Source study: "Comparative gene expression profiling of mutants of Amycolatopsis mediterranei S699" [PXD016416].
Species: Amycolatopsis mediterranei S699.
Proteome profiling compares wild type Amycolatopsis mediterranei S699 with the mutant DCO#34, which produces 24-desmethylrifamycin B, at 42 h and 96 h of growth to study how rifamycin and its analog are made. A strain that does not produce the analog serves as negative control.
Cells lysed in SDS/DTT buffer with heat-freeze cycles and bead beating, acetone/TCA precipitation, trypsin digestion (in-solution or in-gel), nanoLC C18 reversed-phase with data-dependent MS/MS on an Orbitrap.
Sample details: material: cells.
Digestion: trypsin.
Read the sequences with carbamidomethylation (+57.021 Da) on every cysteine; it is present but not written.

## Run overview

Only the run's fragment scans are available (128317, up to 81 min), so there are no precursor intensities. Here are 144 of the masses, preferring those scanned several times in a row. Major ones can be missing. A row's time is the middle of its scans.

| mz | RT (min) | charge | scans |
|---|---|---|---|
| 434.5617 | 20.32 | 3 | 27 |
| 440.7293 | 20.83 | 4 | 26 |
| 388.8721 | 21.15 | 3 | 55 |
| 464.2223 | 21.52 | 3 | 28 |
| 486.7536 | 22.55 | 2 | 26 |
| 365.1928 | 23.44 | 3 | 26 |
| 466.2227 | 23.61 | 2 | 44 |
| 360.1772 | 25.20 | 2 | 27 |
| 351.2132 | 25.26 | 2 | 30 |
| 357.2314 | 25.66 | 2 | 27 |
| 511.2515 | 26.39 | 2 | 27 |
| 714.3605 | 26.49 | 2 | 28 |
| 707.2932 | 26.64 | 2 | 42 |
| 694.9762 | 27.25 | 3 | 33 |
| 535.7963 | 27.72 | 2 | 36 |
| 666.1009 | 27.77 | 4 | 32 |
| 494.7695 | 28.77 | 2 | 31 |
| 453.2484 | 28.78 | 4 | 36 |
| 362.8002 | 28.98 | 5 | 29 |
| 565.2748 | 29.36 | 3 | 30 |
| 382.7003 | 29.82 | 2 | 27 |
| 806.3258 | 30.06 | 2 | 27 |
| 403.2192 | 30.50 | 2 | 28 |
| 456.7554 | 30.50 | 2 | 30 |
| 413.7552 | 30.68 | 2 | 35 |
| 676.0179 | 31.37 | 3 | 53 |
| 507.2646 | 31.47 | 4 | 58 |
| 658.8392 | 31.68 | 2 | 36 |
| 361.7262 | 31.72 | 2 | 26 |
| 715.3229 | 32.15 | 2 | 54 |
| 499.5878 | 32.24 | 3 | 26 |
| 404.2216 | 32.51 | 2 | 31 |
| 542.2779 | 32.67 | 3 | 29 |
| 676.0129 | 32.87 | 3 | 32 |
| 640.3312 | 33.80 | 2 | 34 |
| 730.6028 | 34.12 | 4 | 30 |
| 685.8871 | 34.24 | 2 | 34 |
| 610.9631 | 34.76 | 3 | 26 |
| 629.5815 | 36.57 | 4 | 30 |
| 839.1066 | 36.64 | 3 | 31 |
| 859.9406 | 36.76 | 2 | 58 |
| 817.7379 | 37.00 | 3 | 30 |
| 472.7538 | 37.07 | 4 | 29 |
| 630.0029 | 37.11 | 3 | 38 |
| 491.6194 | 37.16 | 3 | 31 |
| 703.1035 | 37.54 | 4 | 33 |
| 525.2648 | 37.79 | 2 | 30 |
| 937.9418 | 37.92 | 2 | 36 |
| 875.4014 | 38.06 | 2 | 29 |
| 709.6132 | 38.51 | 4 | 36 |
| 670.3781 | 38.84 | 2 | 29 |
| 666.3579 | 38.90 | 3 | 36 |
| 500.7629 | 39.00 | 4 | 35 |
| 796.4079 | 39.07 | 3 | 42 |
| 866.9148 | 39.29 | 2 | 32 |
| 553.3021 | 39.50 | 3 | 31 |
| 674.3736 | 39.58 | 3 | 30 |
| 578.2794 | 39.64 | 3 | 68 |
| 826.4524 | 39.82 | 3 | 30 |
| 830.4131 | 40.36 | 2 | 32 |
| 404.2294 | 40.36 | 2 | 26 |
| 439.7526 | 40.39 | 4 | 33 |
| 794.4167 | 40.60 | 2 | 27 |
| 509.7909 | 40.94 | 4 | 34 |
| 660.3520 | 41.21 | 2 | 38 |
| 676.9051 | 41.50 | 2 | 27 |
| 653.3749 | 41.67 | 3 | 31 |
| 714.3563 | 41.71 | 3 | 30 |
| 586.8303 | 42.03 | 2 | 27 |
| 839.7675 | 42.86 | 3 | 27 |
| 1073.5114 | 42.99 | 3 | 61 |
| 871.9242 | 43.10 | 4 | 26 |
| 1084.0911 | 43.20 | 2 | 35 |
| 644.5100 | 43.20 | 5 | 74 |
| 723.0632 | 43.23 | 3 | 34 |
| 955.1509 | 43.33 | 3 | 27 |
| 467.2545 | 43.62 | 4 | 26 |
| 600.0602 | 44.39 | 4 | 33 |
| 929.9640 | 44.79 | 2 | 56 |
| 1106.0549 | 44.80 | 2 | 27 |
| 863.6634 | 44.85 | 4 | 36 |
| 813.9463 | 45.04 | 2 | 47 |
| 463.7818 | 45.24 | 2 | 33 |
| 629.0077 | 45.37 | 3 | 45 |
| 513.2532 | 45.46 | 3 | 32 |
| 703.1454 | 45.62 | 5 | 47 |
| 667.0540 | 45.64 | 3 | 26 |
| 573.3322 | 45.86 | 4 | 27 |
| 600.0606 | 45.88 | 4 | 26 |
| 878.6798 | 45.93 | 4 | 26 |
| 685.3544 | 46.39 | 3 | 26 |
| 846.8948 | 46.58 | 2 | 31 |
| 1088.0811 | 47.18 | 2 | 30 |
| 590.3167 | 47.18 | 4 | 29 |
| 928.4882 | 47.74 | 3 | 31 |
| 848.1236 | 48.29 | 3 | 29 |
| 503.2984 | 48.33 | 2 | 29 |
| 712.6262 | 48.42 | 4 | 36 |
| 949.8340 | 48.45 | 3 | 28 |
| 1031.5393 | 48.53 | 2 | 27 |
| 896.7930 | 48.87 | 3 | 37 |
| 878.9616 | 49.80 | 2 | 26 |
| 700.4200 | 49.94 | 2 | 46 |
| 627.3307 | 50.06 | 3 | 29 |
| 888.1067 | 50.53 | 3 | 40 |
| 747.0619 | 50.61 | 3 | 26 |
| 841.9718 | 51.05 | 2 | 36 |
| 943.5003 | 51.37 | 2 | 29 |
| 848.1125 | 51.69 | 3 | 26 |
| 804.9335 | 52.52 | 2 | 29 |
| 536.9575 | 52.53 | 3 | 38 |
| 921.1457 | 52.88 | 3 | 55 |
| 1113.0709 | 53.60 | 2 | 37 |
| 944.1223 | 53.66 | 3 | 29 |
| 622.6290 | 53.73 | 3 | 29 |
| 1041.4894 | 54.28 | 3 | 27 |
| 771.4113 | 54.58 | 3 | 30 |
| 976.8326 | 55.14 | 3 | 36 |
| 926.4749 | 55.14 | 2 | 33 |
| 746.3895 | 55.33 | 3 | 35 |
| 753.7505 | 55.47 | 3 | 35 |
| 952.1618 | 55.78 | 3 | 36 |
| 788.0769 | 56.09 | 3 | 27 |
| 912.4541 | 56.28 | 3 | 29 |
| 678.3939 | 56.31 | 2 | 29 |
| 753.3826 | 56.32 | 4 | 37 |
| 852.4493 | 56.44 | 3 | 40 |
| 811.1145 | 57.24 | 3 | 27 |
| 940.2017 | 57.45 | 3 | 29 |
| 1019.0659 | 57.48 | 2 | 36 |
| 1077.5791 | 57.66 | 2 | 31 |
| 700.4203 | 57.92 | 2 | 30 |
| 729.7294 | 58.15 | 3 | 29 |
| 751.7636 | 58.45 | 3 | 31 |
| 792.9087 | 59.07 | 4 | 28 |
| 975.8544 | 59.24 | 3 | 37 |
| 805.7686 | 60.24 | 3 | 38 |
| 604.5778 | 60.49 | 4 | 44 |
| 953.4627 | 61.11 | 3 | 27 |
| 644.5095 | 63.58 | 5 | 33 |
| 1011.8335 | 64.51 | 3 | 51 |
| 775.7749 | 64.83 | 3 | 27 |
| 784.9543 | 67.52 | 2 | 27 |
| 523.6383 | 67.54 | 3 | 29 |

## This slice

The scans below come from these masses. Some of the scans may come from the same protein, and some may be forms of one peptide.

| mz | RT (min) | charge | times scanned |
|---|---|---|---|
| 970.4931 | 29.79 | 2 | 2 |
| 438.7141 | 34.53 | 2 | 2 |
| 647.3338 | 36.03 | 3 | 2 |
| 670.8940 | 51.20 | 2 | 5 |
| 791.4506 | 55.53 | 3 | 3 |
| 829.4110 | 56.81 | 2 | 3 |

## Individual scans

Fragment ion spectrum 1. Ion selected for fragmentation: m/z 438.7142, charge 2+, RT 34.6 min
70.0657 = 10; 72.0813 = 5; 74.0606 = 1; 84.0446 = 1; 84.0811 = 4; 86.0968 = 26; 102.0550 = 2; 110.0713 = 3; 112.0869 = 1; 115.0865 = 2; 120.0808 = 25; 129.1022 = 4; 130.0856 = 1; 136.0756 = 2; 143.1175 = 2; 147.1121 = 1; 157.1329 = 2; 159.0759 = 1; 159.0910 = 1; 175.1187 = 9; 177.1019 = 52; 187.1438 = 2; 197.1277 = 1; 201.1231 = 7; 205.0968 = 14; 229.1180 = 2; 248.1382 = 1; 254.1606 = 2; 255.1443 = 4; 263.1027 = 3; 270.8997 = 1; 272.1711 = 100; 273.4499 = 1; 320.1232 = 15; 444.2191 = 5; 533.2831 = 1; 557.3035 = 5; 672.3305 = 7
Peptide candidates: {"GFDIGDPR": "near certain, 99%"}
From: 4-hydroxy-tetrahydrodipicolinate synthase (dapA, A0A9R0P2A3)
Labelled peaks:
70.0657 = 10 <imm. P>; 72.0813 = 5 <?>; 74.0606 = 1 <?>; 84.0446 = 1 <?>; 84.0811 = 4 <?>; 86.0968 = 26 <imm. L/I>; 102.0550 = 2 <?>; 110.0713 = 3 <?>; 112.0869 = 1 <imm. R-NH3>; 115.0865 = 2 <?>; 120.0808 = 25 <imm. F>; 129.1022 = 4 <?>; 130.0856 = 1 <?>; 136.0756 = 2 <?>; 143.1175 = 2 <?>; 147.1121 = 1 <?>; 157.1329 = 2 <?>; 159.0759 = 1 <?>; 159.0910 = 1 <?>; 175.1187 = 9 <y1>; 177.1019 = 52 <a2>; 187.1438 = 2 <?>; 197.1277 = 1 <?>; 201.1231 = 7 <internal DI-CO>; 205.0968 = 14 <b2>; 229.1180 = 2 <internal DI>; 248.1382 = 1 <?>; 254.1606 = 2 <y2-H2O>; 255.1443 = 4 <y2-NH3>; 263.1027 = 3 <internal FD>; 270.8997 = 1 <?>; 272.1711 = 100 <y2>; 273.4499 = 1 <?>; 320.1232 = 15 <b3>; 444.2191 = 5 <y4>; 533.2831 = 1 <?>; 557.3035 = 5 <y5>; 672.3305 = 7 <y6>

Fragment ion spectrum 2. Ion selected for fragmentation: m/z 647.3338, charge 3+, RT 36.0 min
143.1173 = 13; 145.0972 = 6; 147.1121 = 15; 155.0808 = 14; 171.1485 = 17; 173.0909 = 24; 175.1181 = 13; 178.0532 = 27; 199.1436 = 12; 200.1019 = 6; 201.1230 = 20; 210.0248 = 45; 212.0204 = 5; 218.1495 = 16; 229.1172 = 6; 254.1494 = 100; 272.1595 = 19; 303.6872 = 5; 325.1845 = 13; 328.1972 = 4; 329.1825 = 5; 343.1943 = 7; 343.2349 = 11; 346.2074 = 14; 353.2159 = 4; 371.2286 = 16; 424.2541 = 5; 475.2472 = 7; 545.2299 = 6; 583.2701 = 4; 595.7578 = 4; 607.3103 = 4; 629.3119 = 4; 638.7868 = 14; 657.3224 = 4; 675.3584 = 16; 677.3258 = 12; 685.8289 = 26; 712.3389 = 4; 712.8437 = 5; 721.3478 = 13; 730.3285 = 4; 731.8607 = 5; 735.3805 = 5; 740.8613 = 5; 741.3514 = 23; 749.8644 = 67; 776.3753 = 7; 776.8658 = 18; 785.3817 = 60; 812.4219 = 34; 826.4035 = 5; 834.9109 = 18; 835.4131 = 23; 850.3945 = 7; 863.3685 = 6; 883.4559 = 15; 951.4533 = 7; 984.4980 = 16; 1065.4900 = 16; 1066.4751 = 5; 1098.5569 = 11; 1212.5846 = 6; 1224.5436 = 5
Peptide candidates: {"ATVVAGAGTNNTAHSLEQAK": "near certain, 99%"}
From: 4-hydroxy-tetrahydrodipicolinate synthase (dapA, A0A9R0P2A3)
Labelled peaks:
143.1173 = 13 <?>; 145.0972 = 6 <a2>; 147.1121 = 15 <y1>; 155.0808 = 14 <b2-H2O>; 171.1485 = 17 <internal VV-CO>; 173.0909 = 24 <b2>; 175.1181 = 13 <?>; 178.0532 = 27 <?>; 199.1436 = 12 <internal VV>; 200.1019 = 6 <internal QA>; 201.1230 = 20 <y2-NH3>; 210.0248 = 45 <?>; 212.0204 = 5 <?>; 218.1495 = 16 <y2>; 229.1172 = 6 <?>; 254.1494 = 100 <b3-H2O>; 272.1595 = 19 <b3>; 303.6872 = 5 <?>; 325.1845 = 13 <?>; 328.1972 = 4 <y3-H2O>; 329.1825 = 5 <y3-NH3>; 343.1943 = 7 <?>; 343.2349 = 11 <a4>; 346.2074 = 14 <y3>; 353.2159 = 4 <b4-H2O>; 371.2286 = 16 <b4>; 424.2541 = 5 <b5-H2O>; 475.2472 = 7 <y4>; 545.2299 = 6 <?>; 583.2701 = 4 <?>; 595.7578 = 4 <?>; 607.3103 = 4 <?>; 629.3119 = 4 <?>; 638.7868 = 14 <?>; 657.3224 = 4 <y12(2+)>; 675.3584 = 16 <y6>; 677.3258 = 12 <y13-NH3(2+)>; 685.8289 = 26 <y13(2+)>; 712.3389 = 4 <y14-H2O(2+)>; 712.8437 = 5 <y14-NH3(2+)>; 721.3478 = 13 <y14(2+)>; 730.3285 = 4 <?>; 731.8607 = 5 <?>; 735.3805 = 5 <?>; 740.8613 = 5 <y15-H2O(2+)>; 741.3514 = 23 <y15-NH3(2+)>; 749.8644 = 67 <y15(2+)>; 776.3753 = 7 <y16-H2O(2+)>; 776.8658 = 18 <y16-NH3(2+)>; 785.3817 = 60 <y16(2+)>; 812.4219 = 34 <y7>; 826.4035 = 5 <y17-NH3(2+)>; 834.9109 = 18 <y17(2+)>; 835.4131 = 23 <y17(2+)+i>; 850.3945 = 7 <?>; 863.3685 = 6 <?>; 883.4559 = 15 <y8>; 951.4533 = 7 <?>; 984.4980 = 16 <y9>; 1065.4900 = 16 <?>; 1066.4751 = 5 <?>; 1098.5569 = 11 <y10>; 1212.5846 = 6 <y11>; 1224.5436 = 5 <?>

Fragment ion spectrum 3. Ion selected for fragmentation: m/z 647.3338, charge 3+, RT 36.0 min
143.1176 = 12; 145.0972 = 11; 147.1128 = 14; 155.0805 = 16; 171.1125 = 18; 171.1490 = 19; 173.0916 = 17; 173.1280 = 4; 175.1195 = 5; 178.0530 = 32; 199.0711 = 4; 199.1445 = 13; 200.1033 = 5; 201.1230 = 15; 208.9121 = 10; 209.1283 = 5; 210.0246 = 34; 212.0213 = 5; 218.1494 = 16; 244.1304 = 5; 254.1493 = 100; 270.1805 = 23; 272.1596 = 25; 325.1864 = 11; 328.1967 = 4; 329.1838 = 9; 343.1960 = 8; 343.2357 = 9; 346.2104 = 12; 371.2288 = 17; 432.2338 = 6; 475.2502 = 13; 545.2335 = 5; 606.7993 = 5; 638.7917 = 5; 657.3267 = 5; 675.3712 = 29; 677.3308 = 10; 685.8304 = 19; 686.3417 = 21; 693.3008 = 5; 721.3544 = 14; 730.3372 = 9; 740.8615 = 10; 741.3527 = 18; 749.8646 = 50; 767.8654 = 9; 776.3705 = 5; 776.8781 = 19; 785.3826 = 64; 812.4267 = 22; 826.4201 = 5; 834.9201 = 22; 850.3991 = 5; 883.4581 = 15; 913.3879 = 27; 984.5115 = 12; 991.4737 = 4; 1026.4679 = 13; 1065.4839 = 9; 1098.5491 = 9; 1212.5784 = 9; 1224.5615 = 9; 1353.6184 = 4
Same precursor as scan 2 and at about the same time. The peaks in common include scan 2's y10, y11, y12(2+), y13(2+), y14(2+), y15(2+), y16(2+) and y17(2+).
Peptide candidates: {"ATVVAGAGTNNTAHSLEQAK": "near certain, 99%"}
From: 4-hydroxy-tetrahydrodipicolinate synthase (dapA, A0A9R0P2A3)
Labelled peaks:
143.1176 = 12 <internal VA-CO>; 145.0972 = 11 <a2>; 147.1128 = 14 <y1>; 155.0805 = 16 <b2-H2O>; 171.1125 = 18 <internal VA>; 171.1490 = 19 <internal VV-CO>; 173.0916 = 17 <b2>; 173.1280 = 4 <?>; 175.1195 = 5 <?>; 178.0530 = 32 <?>; 199.0711 = 4 <?>; 199.1445 = 13 <internal VV>; 200.1033 = 5 <internal QA>; 201.1230 = 15 <y2-NH3>; 208.9121 = 10 <?>; 209.1283 = 5 <?>; 210.0246 = 34 <?>; 212.0213 = 5 <?>; 218.1494 = 16 <y2>; 244.1304 = 5 <?>; 254.1493 = 100 <b3-H2O>; 270.1805 = 23 <internal VVA>; 272.1596 = 25 <b3>; 325.1864 = 11 <?>; 328.1967 = 4 <y3-H2O>; 329.1838 = 9 <y3-NH3>; 343.1960 = 8 <?>; 343.2357 = 9 <a4>; 346.2104 = 12 <y3>; 371.2288 = 17 <b4>; 432.2338 = 6 <?>; 475.2502 = 13 <y4>; 545.2335 = 5 <?>; 606.7993 = 5 <y11(2+)>; 638.7917 = 5 <?>; 657.3267 = 5 <y12(2+)>; 675.3712 = 29 <y6>; 677.3308 = 10 <y13-NH3(2+)>; 685.8304 = 19 <y13(2+)>; 686.3417 = 21 <?>; 693.3008 = 5 <?>; 721.3544 = 14 <y14(2+)>; 730.3372 = 9 <?>; 740.8615 = 10 <y15-H2O(2+)>; 741.3527 = 18 <y15-NH3(2+)>; 749.8646 = 50 <y15(2+)>; 767.8654 = 9 <?>; 776.3705 = 5 <y16-H2O(2+)>; 776.8781 = 19 <y16-NH3(2+)>; 785.3826 = 64 <y16(2+)>; 812.4267 = 22 <y7>; 826.4201 = 5 <?>; 834.9201 = 22 <y17(2+)>; 850.3991 = 5 <?>; 883.4581 = 15 <y8>; 913.3879 = 27 <?>; 984.5115 = 12 <y9>; 991.4737 = 4 <?>; 1026.4679 = 13 <?>; 1065.4839 = 9 <?>; 1098.5491 = 9 <y10>; 1212.5784 = 9 <y11>; 1224.5615 = 9 <?>; 1353.6184 = 4 <y13-NH3>

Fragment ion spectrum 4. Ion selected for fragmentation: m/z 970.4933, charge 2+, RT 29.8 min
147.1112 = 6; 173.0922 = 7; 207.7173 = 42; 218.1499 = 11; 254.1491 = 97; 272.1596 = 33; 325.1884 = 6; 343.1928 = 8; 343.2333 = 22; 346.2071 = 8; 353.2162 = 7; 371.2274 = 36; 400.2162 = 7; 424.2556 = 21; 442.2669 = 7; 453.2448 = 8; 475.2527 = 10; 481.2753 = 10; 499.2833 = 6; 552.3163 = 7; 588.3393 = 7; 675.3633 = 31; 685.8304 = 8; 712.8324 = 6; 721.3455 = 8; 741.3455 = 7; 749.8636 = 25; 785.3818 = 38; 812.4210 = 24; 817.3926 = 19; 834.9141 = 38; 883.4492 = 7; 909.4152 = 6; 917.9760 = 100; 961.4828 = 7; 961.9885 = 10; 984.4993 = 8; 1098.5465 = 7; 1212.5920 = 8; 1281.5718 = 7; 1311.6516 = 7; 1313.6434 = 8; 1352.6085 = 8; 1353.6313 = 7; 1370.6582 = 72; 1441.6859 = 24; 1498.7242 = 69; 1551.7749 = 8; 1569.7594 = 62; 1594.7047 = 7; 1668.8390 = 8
The same neutral mass as scan 2, in a different charge state, but 6 min earlier. Shared peaks include scan 2's y9, y10, y11, y13(2+), y14(2+), y15(2+), y16(2+) and y17(2+).
Peptide candidates: {"ATVVAGAGTNNTAHSLEQAK": "near certain, 99%"}
From: 4-hydroxy-tetrahydrodipicolinate synthase (dapA, A0A9R0P2A3)
Labelled peaks:
147.1112 = 6 <y1>; 173.0922 = 7 <b2>; 207.7173 = 42 <?>; 218.1499 = 11 <y2>; 254.1491 = 97 <b3-H2O>; 272.1596 = 33 <b3>; 325.1884 = 6 <?>; 343.1928 = 8 <?>; 343.2333 = 22 <a4>; 346.2071 = 8 <y3>; 353.2162 = 7 <b4-H2O>; 371.2274 = 36 <b4>; 400.2162 = 7 <?>; 424.2556 = 21 <b5-H2O>; 442.2669 = 7 <b5>; 453.2448 = 8 <?>; 475.2527 = 10 <y4>; 481.2753 = 10 <b6-H2O>; 499.2833 = 6 <b6>; 552.3163 = 7 <b7-H2O>; 588.3393 = 7 <y5>; 675.3633 = 31 <y6>; 685.8304 = 8 <y13(2+)>; 712.8324 = 6 <y14-NH3(2+)>; 721.3455 = 8 <y14(2+)>; 741.3455 = 7 <y15-NH3(2+)>; 749.8636 = 25 <y15(2+)>; 785.3818 = 38 <y16(2+)>; 812.4210 = 24 <y7>; 817.3926 = 19 <?>; 834.9141 = 38 <y17(2+)>; 883.4492 = 7 <y8>; 909.4152 = 6 <?>; 917.9760 = 100 <?>; 961.4828 = 7 <precursor-H2O(2+)>; 961.9885 = 10 <precursor-NH3(2+)>; 984.4993 = 8 <y9>; 1098.5465 = 7 <y10>; 1212.5920 = 8 <y11>; 1281.5718 = 7 <?>; 1311.6516 = 7 <?>; 1313.6434 = 8 <y12>; 1352.6085 = 8 <?>; 1353.6313 = 7 <y13-NH3>; 1370.6582 = 72 <y13>; 1441.6859 = 24 <y14>; 1498.7242 = 69 <y15>; 1551.7749 = 8 <y16-H2O>; 1569.7594 = 62 <y16>; 1594.7047 = 7 <?>; 1668.8390 = 8 <y17>

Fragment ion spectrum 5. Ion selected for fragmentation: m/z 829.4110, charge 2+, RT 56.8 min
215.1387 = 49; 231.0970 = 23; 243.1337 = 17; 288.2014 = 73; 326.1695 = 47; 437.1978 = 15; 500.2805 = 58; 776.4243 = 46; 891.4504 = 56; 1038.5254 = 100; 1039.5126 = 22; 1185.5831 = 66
Peptide candidates: {"ELTEFFDYLPDLR": "near certain, 99%"}
From: Hydrolase (RAM_12955, A0A9R0U7X5)
Labelled peaks:
215.1387 = 49 <a2>; 231.0970 = 23 <internal TE>; 243.1337 = 17 <b2>; 288.2014 = 73 <y2>; 326.1695 = 47 <b3-H2O>; 437.1978 = 15 <?>; 500.2805 = 58 <y4>; 776.4243 = 46 <y6>; 891.4504 = 56 <y7>; 1038.5254 = 100 <y8>; 1039.5126 = 22 <?>; 1185.5831 = 66 <y9>

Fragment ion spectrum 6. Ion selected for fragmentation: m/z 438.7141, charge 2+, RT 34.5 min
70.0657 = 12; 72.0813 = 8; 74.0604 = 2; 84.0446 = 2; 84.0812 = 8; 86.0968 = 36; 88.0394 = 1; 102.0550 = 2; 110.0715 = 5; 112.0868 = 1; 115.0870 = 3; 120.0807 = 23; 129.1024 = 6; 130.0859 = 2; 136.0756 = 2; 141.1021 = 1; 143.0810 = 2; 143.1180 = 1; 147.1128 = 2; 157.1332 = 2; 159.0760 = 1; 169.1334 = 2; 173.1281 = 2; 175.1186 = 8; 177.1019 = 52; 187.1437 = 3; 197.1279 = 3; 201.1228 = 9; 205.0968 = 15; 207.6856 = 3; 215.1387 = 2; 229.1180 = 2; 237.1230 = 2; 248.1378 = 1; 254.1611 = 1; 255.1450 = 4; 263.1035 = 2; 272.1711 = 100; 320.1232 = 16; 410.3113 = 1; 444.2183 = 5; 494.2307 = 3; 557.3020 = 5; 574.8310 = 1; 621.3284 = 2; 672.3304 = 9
The same precursor as scan 1 and at about the same time. The peaks in common include that scan's b2, b3, y1, y2, y4, y5 and y6.
Peptide candidates: {"GFDIGDPR": "near certain, 99%"}
From: 4-hydroxy-tetrahydrodipicolinate synthase (dapA, A0A9R0P2A3)
Labelled peaks:
70.0657 = 12 <imm. P>; 72.0813 = 8 <?>; 74.0604 = 2 <?>; 84.0446 = 2 <?>; 84.0812 = 8 <?>; 86.0968 = 36 <imm. L/I>; 88.0394 = 1 <imm. D>; 102.0550 = 2 <?>; 110.0715 = 5 <?>; 112.0868 = 1 <imm. R-NH3>; 115.0870 = 3 <?>; 120.0807 = 23 <imm. F>; 129.1024 = 6 <?>; 130.0859 = 2 <?>; 136.0756 = 2 <?>; 141.1021 = 1 <?>; 143.0810 = 2 <?>; 143.1180 = 1 <?>; 147.1128 = 2 <?>; 157.1332 = 2 <?>; 159.0760 = 1 <?>; 169.1334 = 2 <?>; 173.1281 = 2 <?>; 175.1186 = 8 <y1>; 177.1019 = 52 <a2>; 187.1437 = 3 <?>; 197.1279 = 3 <?>; 201.1228 = 9 <internal DI-CO>; 205.0968 = 15 <b2>; 207.6856 = 3 <?>; 215.1387 = 2 <?>; 229.1180 = 2 <internal DI>; 237.1230 = 2 <?>; 248.1378 = 1 <?>; 254.1611 = 1 <y2-H2O>; 255.1450 = 4 <y2-NH3>; 263.1035 = 2 <internal FD>; 272.1711 = 100 <y2>; 320.1232 = 16 <b3>; 410.3113 = 1 <?>; 444.2183 = 5 <y4>; 494.2307 = 3 <?>; 557.3020 = 5 <y5>; 574.8310 = 1 <?>; 621.3284 = 2 <?>; 672.3304 = 9 <y6>

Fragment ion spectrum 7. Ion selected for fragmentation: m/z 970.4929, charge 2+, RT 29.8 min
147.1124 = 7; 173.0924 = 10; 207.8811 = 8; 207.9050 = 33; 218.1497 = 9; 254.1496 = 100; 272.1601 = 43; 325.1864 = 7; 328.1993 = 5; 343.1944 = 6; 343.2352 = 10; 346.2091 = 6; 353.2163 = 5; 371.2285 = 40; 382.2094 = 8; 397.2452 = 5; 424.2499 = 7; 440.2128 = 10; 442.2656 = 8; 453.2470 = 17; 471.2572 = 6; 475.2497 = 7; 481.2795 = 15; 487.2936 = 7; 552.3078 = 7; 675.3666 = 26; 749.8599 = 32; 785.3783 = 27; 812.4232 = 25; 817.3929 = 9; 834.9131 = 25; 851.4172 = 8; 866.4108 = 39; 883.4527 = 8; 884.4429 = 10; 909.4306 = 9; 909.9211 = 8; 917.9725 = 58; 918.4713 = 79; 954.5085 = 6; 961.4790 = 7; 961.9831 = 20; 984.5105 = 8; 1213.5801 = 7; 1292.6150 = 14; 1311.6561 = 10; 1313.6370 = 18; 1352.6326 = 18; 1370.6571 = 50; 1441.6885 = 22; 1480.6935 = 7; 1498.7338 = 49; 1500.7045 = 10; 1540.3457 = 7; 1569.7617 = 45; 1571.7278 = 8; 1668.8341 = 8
Same precursor as scan 4 and at about the same time. The peaks in common include that scan's y13, y14, y15, y15(2+), y16, y16(2+), y17 and y17(2+).
Peptide candidates: {"ATVVAGAGTNNTAHSLEQAK": "near certain, 99%"}
From: 4-hydroxy-tetrahydrodipicolinate synthase (dapA, A0A9R0P2A3)
Labelled peaks:
147.1124 = 7 <y1>; 173.0924 = 10 <b2>; 207.8811 = 8 <?>; 207.9050 = 33 <?>; 218.1497 = 9 <y2>; 254.1496 = 100 <b3-H2O>; 272.1601 = 43 <b3>; 325.1864 = 7 <?>; 328.1993 = 5 <y3-H2O>; 343.1944 = 6 <?>; 343.2352 = 10 <a4>; 346.2091 = 6 <y3>; 353.2163 = 5 <b4-H2O>; 371.2285 = 40 <b4>; 382.2094 = 8 <?>; 397.2452 = 5 <?>; 424.2499 = 7 <b5-H2O>; 440.2128 = 10 <?>; 442.2656 = 8 <b5>; 453.2470 = 17 <?>; 471.2572 = 6 <?>; 475.2497 = 7 <y4>; 481.2795 = 15 <b6-H2O>; 487.2936 = 7 <?>; 552.3078 = 7 <b7-H2O>; 675.3666 = 26 <y6>; 749.8599 = 32 <y15(2+)>; 785.3783 = 27 <y16(2+)>; 812.4232 = 25 <y7>; 817.3929 = 9 <?>; 834.9131 = 25 <y17(2+)>; 851.4172 = 8 <?>; 866.4108 = 39 <?>; 883.4527 = 8 <y8>; 884.4429 = 10 <y18(2+)>; 909.4306 = 9 <?>; 909.9211 = 8 <?>; 917.9725 = 58 <?>; 918.4713 = 79 <?>; 954.5085 = 6 <?>; 961.4790 = 7 <precursor-H2O(2+)>; 961.9831 = 20 <precursor-NH3(2+)>; 984.5105 = 8 <y9>; 1213.5801 = 7 <?>; 1292.6150 = 14 <?>; 1311.6561 = 10 <?>; 1313.6370 = 18 <y12>; 1352.6326 = 18 <b15>; 1370.6571 = 50 <y13>; 1441.6885 = 22 <y14>; 1480.6935 = 7 <y15-H2O>; 1498.7338 = 49 <y15>; 1500.7045 = 10 <?>; 1540.3457 = 7 <?>; 1569.7617 = 45 <y16>; 1571.7278 = 8 <?>; 1668.8341 = 8 <y17>

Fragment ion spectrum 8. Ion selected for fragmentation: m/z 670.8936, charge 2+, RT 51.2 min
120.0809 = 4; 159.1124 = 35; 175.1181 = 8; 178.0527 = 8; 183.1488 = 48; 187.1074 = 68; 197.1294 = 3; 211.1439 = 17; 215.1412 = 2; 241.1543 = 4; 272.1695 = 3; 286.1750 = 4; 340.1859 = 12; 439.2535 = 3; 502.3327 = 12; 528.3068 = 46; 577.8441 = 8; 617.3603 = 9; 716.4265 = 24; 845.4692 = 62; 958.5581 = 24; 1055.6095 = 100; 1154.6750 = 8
Peptide candidates: {"SVVPIEVDTLLR": "near certain, 99%"}
From: 4-hydroxy-tetrahydrodipicolinate synthase (dapA, A0A9R0P2A3)
Labelled peaks:
120.0809 = 4 <?>; 159.1124 = 35 <a2>; 175.1181 = 8 <y1>; 178.0527 = 8 <?>; 183.1488 = 48 <internal PI-CO>; 187.1074 = 68 <b2>; 197.1294 = 3 <internal VP>; 211.1439 = 17 <internal PI>; 215.1412 = 2 <?>; 241.1543 = 4 <?>; 272.1695 = 3 <?>; 286.1750 = 4 <b3>; 340.1859 = 12 <internal PIE>; 439.2535 = 3 <internal VPIE>; 502.3327 = 12 <y4>; 528.3068 = 46 <y9(2+)>; 577.8441 = 8 <y10(2+)>; 617.3603 = 9 <y5>; 716.4265 = 24 <y6>; 845.4692 = 62 <y7>; 958.5581 = 24 <y8>; 1055.6095 = 100 <y9>; 1154.6750 = 8 <y10>

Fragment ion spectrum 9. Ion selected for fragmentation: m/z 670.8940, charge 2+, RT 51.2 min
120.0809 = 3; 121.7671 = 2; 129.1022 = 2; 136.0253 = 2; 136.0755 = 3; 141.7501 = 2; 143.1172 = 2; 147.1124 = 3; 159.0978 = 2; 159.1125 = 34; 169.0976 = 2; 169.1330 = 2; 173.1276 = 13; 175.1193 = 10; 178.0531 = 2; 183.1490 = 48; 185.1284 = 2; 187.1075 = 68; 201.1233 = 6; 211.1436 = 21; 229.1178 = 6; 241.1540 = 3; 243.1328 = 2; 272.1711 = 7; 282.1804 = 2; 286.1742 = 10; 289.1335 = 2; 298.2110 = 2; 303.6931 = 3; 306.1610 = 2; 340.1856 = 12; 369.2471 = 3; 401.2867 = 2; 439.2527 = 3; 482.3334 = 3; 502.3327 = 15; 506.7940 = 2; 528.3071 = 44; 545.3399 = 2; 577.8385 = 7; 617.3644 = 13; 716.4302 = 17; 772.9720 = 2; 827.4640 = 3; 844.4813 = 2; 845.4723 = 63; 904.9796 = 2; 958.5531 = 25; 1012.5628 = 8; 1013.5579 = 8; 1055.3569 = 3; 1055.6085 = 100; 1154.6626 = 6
The same precursor as scan 8 and at about the same time. The peaks in common include that scan's y5, y6, y7, y8, y9, y9(2+), y10 and y10(2+).
Peptide candidates: {"SVVPIEVDTLLR": "near certain, 99%"}
From: 4-hydroxy-tetrahydrodipicolinate synthase (dapA, A0A9R0P2A3)
Labelled peaks:
120.0809 = 3 <?>; 121.7671 = 2 <?>; 129.1022 = 2 <?>; 136.0253 = 2 <?>; 136.0755 = 3 <?>; 141.7501 = 2 <?>; 143.1172 = 2 <?>; 147.1124 = 3 <?>; 159.0978 = 2 <?>; 159.1125 = 34 <a2>; 169.0976 = 2 <b2-H2O>; 169.1330 = 2 <?>; 173.1276 = 13 <?>; 175.1193 = 10 <y1>; 178.0531 = 2 <?>; 183.1490 = 48 <internal PI-CO>; 185.1284 = 2 <?>; 187.1075 = 68 <b2>; 201.1233 = 6 <internal EV-CO>; 211.1436 = 21 <internal PI>; 229.1178 = 6 <internal EV>; 241.1540 = 3 <?>; 243.1328 = 2 <internal IE>; 272.1711 = 7 <?>; 282.1804 = 2 <?>; 286.1742 = 10 <b3>; 289.1335 = 2 <?>; 298.2110 = 2 <?>; 303.6931 = 3 <?>; 306.1610 = 2 <?>; 340.1856 = 12 <internal PIE>; 369.2471 = 3 <?>; 401.2867 = 2 <y3>; 439.2527 = 3 <internal VPIE>; 482.3334 = 3 <?>; 502.3327 = 15 <y4>; 506.7940 = 2 <?>; 528.3071 = 44 <y9(2+)>; 545.3399 = 2 <?>; 577.8385 = 7 <y10(2+)>; 617.3644 = 13 <y5>; 716.4302 = 17 <y6>; 772.9720 = 2 <?>; 827.4640 = 3 <y7-H2O>; 844.4813 = 2 <?>; 845.4723 = 63 <y7>; 904.9796 = 2 <?>; 958.5531 = 25 <y8>; 1012.5628 = 8 <?>; 1013.5579 = 8 <?>; 1055.3569 = 3 <?>; 1055.6085 = 100 <y9>; 1154.6626 = 6 <y10>

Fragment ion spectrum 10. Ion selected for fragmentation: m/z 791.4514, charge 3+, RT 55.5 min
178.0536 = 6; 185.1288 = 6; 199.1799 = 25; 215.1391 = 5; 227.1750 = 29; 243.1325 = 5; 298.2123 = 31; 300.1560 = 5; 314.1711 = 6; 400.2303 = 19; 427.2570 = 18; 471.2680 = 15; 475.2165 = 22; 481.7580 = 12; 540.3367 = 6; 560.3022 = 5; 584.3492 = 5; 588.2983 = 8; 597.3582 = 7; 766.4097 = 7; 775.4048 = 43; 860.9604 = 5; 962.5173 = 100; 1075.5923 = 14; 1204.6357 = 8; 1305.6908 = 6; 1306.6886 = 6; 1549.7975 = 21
Peptide candidates: {"ILALELGLPFTELPGSHLAPQR": "near certain, 99%"}
From: Hydrolase (RAM_12955, A0A9R0U7X5)
Labelled peaks:
178.0536 = 6 <?>; 185.1288 = 6 <internal LA>; 199.1799 = 25 <a2>; 215.1391 = 5 <internal LE-CO>; 227.1750 = 29 <b2>; 243.1325 = 5 <internal LE>; 298.2123 = 31 <b3>; 300.1560 = 5 <internal ELG>; 314.1711 = 6 <internal ALE>; 400.2303 = 19 <y3>; 427.2570 = 18 <internal LALE>; 471.2680 = 15 <y4>; 475.2165 = 22 <internal PFTE>; 481.7580 = 12 <y9(2+)>; 540.3367 = 6 <b5>; 560.3022 = 5 <?>; 584.3492 = 5 <y5>; 588.2983 = 8 <internal PFTEL>; 597.3582 = 7 <?>; 766.4097 = 7 <y14-H2O(2+)>; 775.4048 = 43 <y14(2+)>; 860.9604 = 5 <?>; 962.5173 = 100 <y9>; 1075.5923 = 14 <y10>; 1204.6357 = 8 <y11>; 1305.6908 = 6 <y12>; 1306.6886 = 6 <y12+i>; 1549.7975 = 21 <y14>

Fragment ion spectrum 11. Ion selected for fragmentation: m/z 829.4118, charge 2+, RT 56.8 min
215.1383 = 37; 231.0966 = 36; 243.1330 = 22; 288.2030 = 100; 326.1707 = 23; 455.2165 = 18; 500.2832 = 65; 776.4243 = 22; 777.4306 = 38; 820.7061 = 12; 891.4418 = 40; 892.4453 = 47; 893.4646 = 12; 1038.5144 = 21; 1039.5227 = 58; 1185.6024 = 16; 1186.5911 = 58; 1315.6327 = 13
Same precursor as scan 5 and at about the same time. Shared peaks include scan 5's b2, y2, y4, y6, y7, y8 and y9.
Peptide candidates: {"ELTEFFDYLPDLR": "near certain, 99%"}
From: Hydrolase (RAM_12955, A0A9R0U7X5)
Labelled peaks:
215.1383 = 37 <a2>; 231.0966 = 36 <internal TE>; 243.1330 = 22 <b2>; 288.2030 = 100 <y2>; 326.1707 = 23 <b3-H2O>; 455.2165 = 18 <b4-H2O>; 500.2832 = 65 <y4>; 776.4243 = 22 <y6>; 777.4306 = 38 <?>; 820.7061 = 12 <?>; 891.4418 = 40 <y7>; 892.4453 = 47 <?>; 893.4646 = 12 <?>; 1038.5144 = 21 <y8>; 1039.5227 = 58 <?>; 1185.6024 = 16 <y9>; 1186.5911 = 58 <?>; 1315.6327 = 13 <?>

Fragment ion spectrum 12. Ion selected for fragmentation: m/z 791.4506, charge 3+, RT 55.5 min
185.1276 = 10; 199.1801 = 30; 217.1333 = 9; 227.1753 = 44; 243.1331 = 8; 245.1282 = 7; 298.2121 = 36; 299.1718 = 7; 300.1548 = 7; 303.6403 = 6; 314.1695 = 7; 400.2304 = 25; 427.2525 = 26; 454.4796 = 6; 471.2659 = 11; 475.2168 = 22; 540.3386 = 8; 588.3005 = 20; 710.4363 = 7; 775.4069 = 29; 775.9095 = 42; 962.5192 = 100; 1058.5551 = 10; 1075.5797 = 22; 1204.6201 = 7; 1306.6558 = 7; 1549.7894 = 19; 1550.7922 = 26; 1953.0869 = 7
Same precursor as scan 10 and at about the same time. Shared peaks include scan 10's b5, y3, y4, y9, y10, y11, y14 and y14(2+).
Peptide candidates: {"ILALELGLPFTELPGSHLAPQR": "very likely, 90%"}
From: Hydrolase (RAM_12955, A0A9R0U7X5)
Labelled peaks:
185.1276 = 10 <internal LA>; 199.1801 = 30 <a2>; 217.1333 = 9 <internal PF-CO>; 227.1753 = 44 <b2>; 243.1331 = 8 <internal LE>; 245.1282 = 7 <internal PF>; 298.2121 = 36 <b3>; 299.1718 = 7 <?>; 300.1548 = 7 <internal ELG>; 303.6403 = 6 <?>; 314.1695 = 7 <internal ALE>; 400.2304 = 25 <y3>; 427.2525 = 26 <internal LALE>; 454.4796 = 6 <?>; 471.2659 = 11 <y4>; 475.2168 = 22 <internal PFTE>; 540.3386 = 8 <b5>; 588.3005 = 20 <internal PFTEL>; 710.4363 = 7 <b7>; 775.4069 = 29 <y14(2+)>; 775.9095 = 42 <y14(2+)+i>; 962.5192 = 100 <y9>; 1058.5551 = 10 <y10-NH3>; 1075.5797 = 22 <y10>; 1204.6201 = 7 <y11>; 1306.6558 = 7 <?>; 1549.7894 = 19 <y14>; 1550.7922 = 26 <y14+i>; 1953.0869 = 7 <?>

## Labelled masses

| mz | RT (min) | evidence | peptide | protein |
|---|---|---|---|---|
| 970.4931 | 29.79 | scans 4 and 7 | ATVVAGAGTNNTAHSLEQAK | dapA |
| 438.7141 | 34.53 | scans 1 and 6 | GFDIGDPR | dapA |
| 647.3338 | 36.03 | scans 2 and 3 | ATVVAGAGTNNTAHSLEQAK | dapA |
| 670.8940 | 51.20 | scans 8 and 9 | SVVPIEVDTLLR | dapA |
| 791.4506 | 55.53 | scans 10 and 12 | ILALELGLPFTELPGSHLAPQR | Hydrolase (A0A9R0U7X5) |
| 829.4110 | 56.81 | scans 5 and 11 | ELTEFFDYLPDLR | Hydrolase (A0A9R0U7X5) |

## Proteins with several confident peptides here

- Scans 1, 2, 3, 4, 6, 7, 8 and 9: 3 peptides of 4-hydroxy-tetrahydrodipicolinate synthase (dapA, A0A9R0P2A3). These scans cover residues 67-86, 135-146 and 254-261 of its 322 residues.
- Scans 5, 10, 11 and 12: 2 peptides of Hydrolase (RAM_12955, A0A9R0U7X5). These scans cover residues 179-191 and 219-240 of its 257 residues.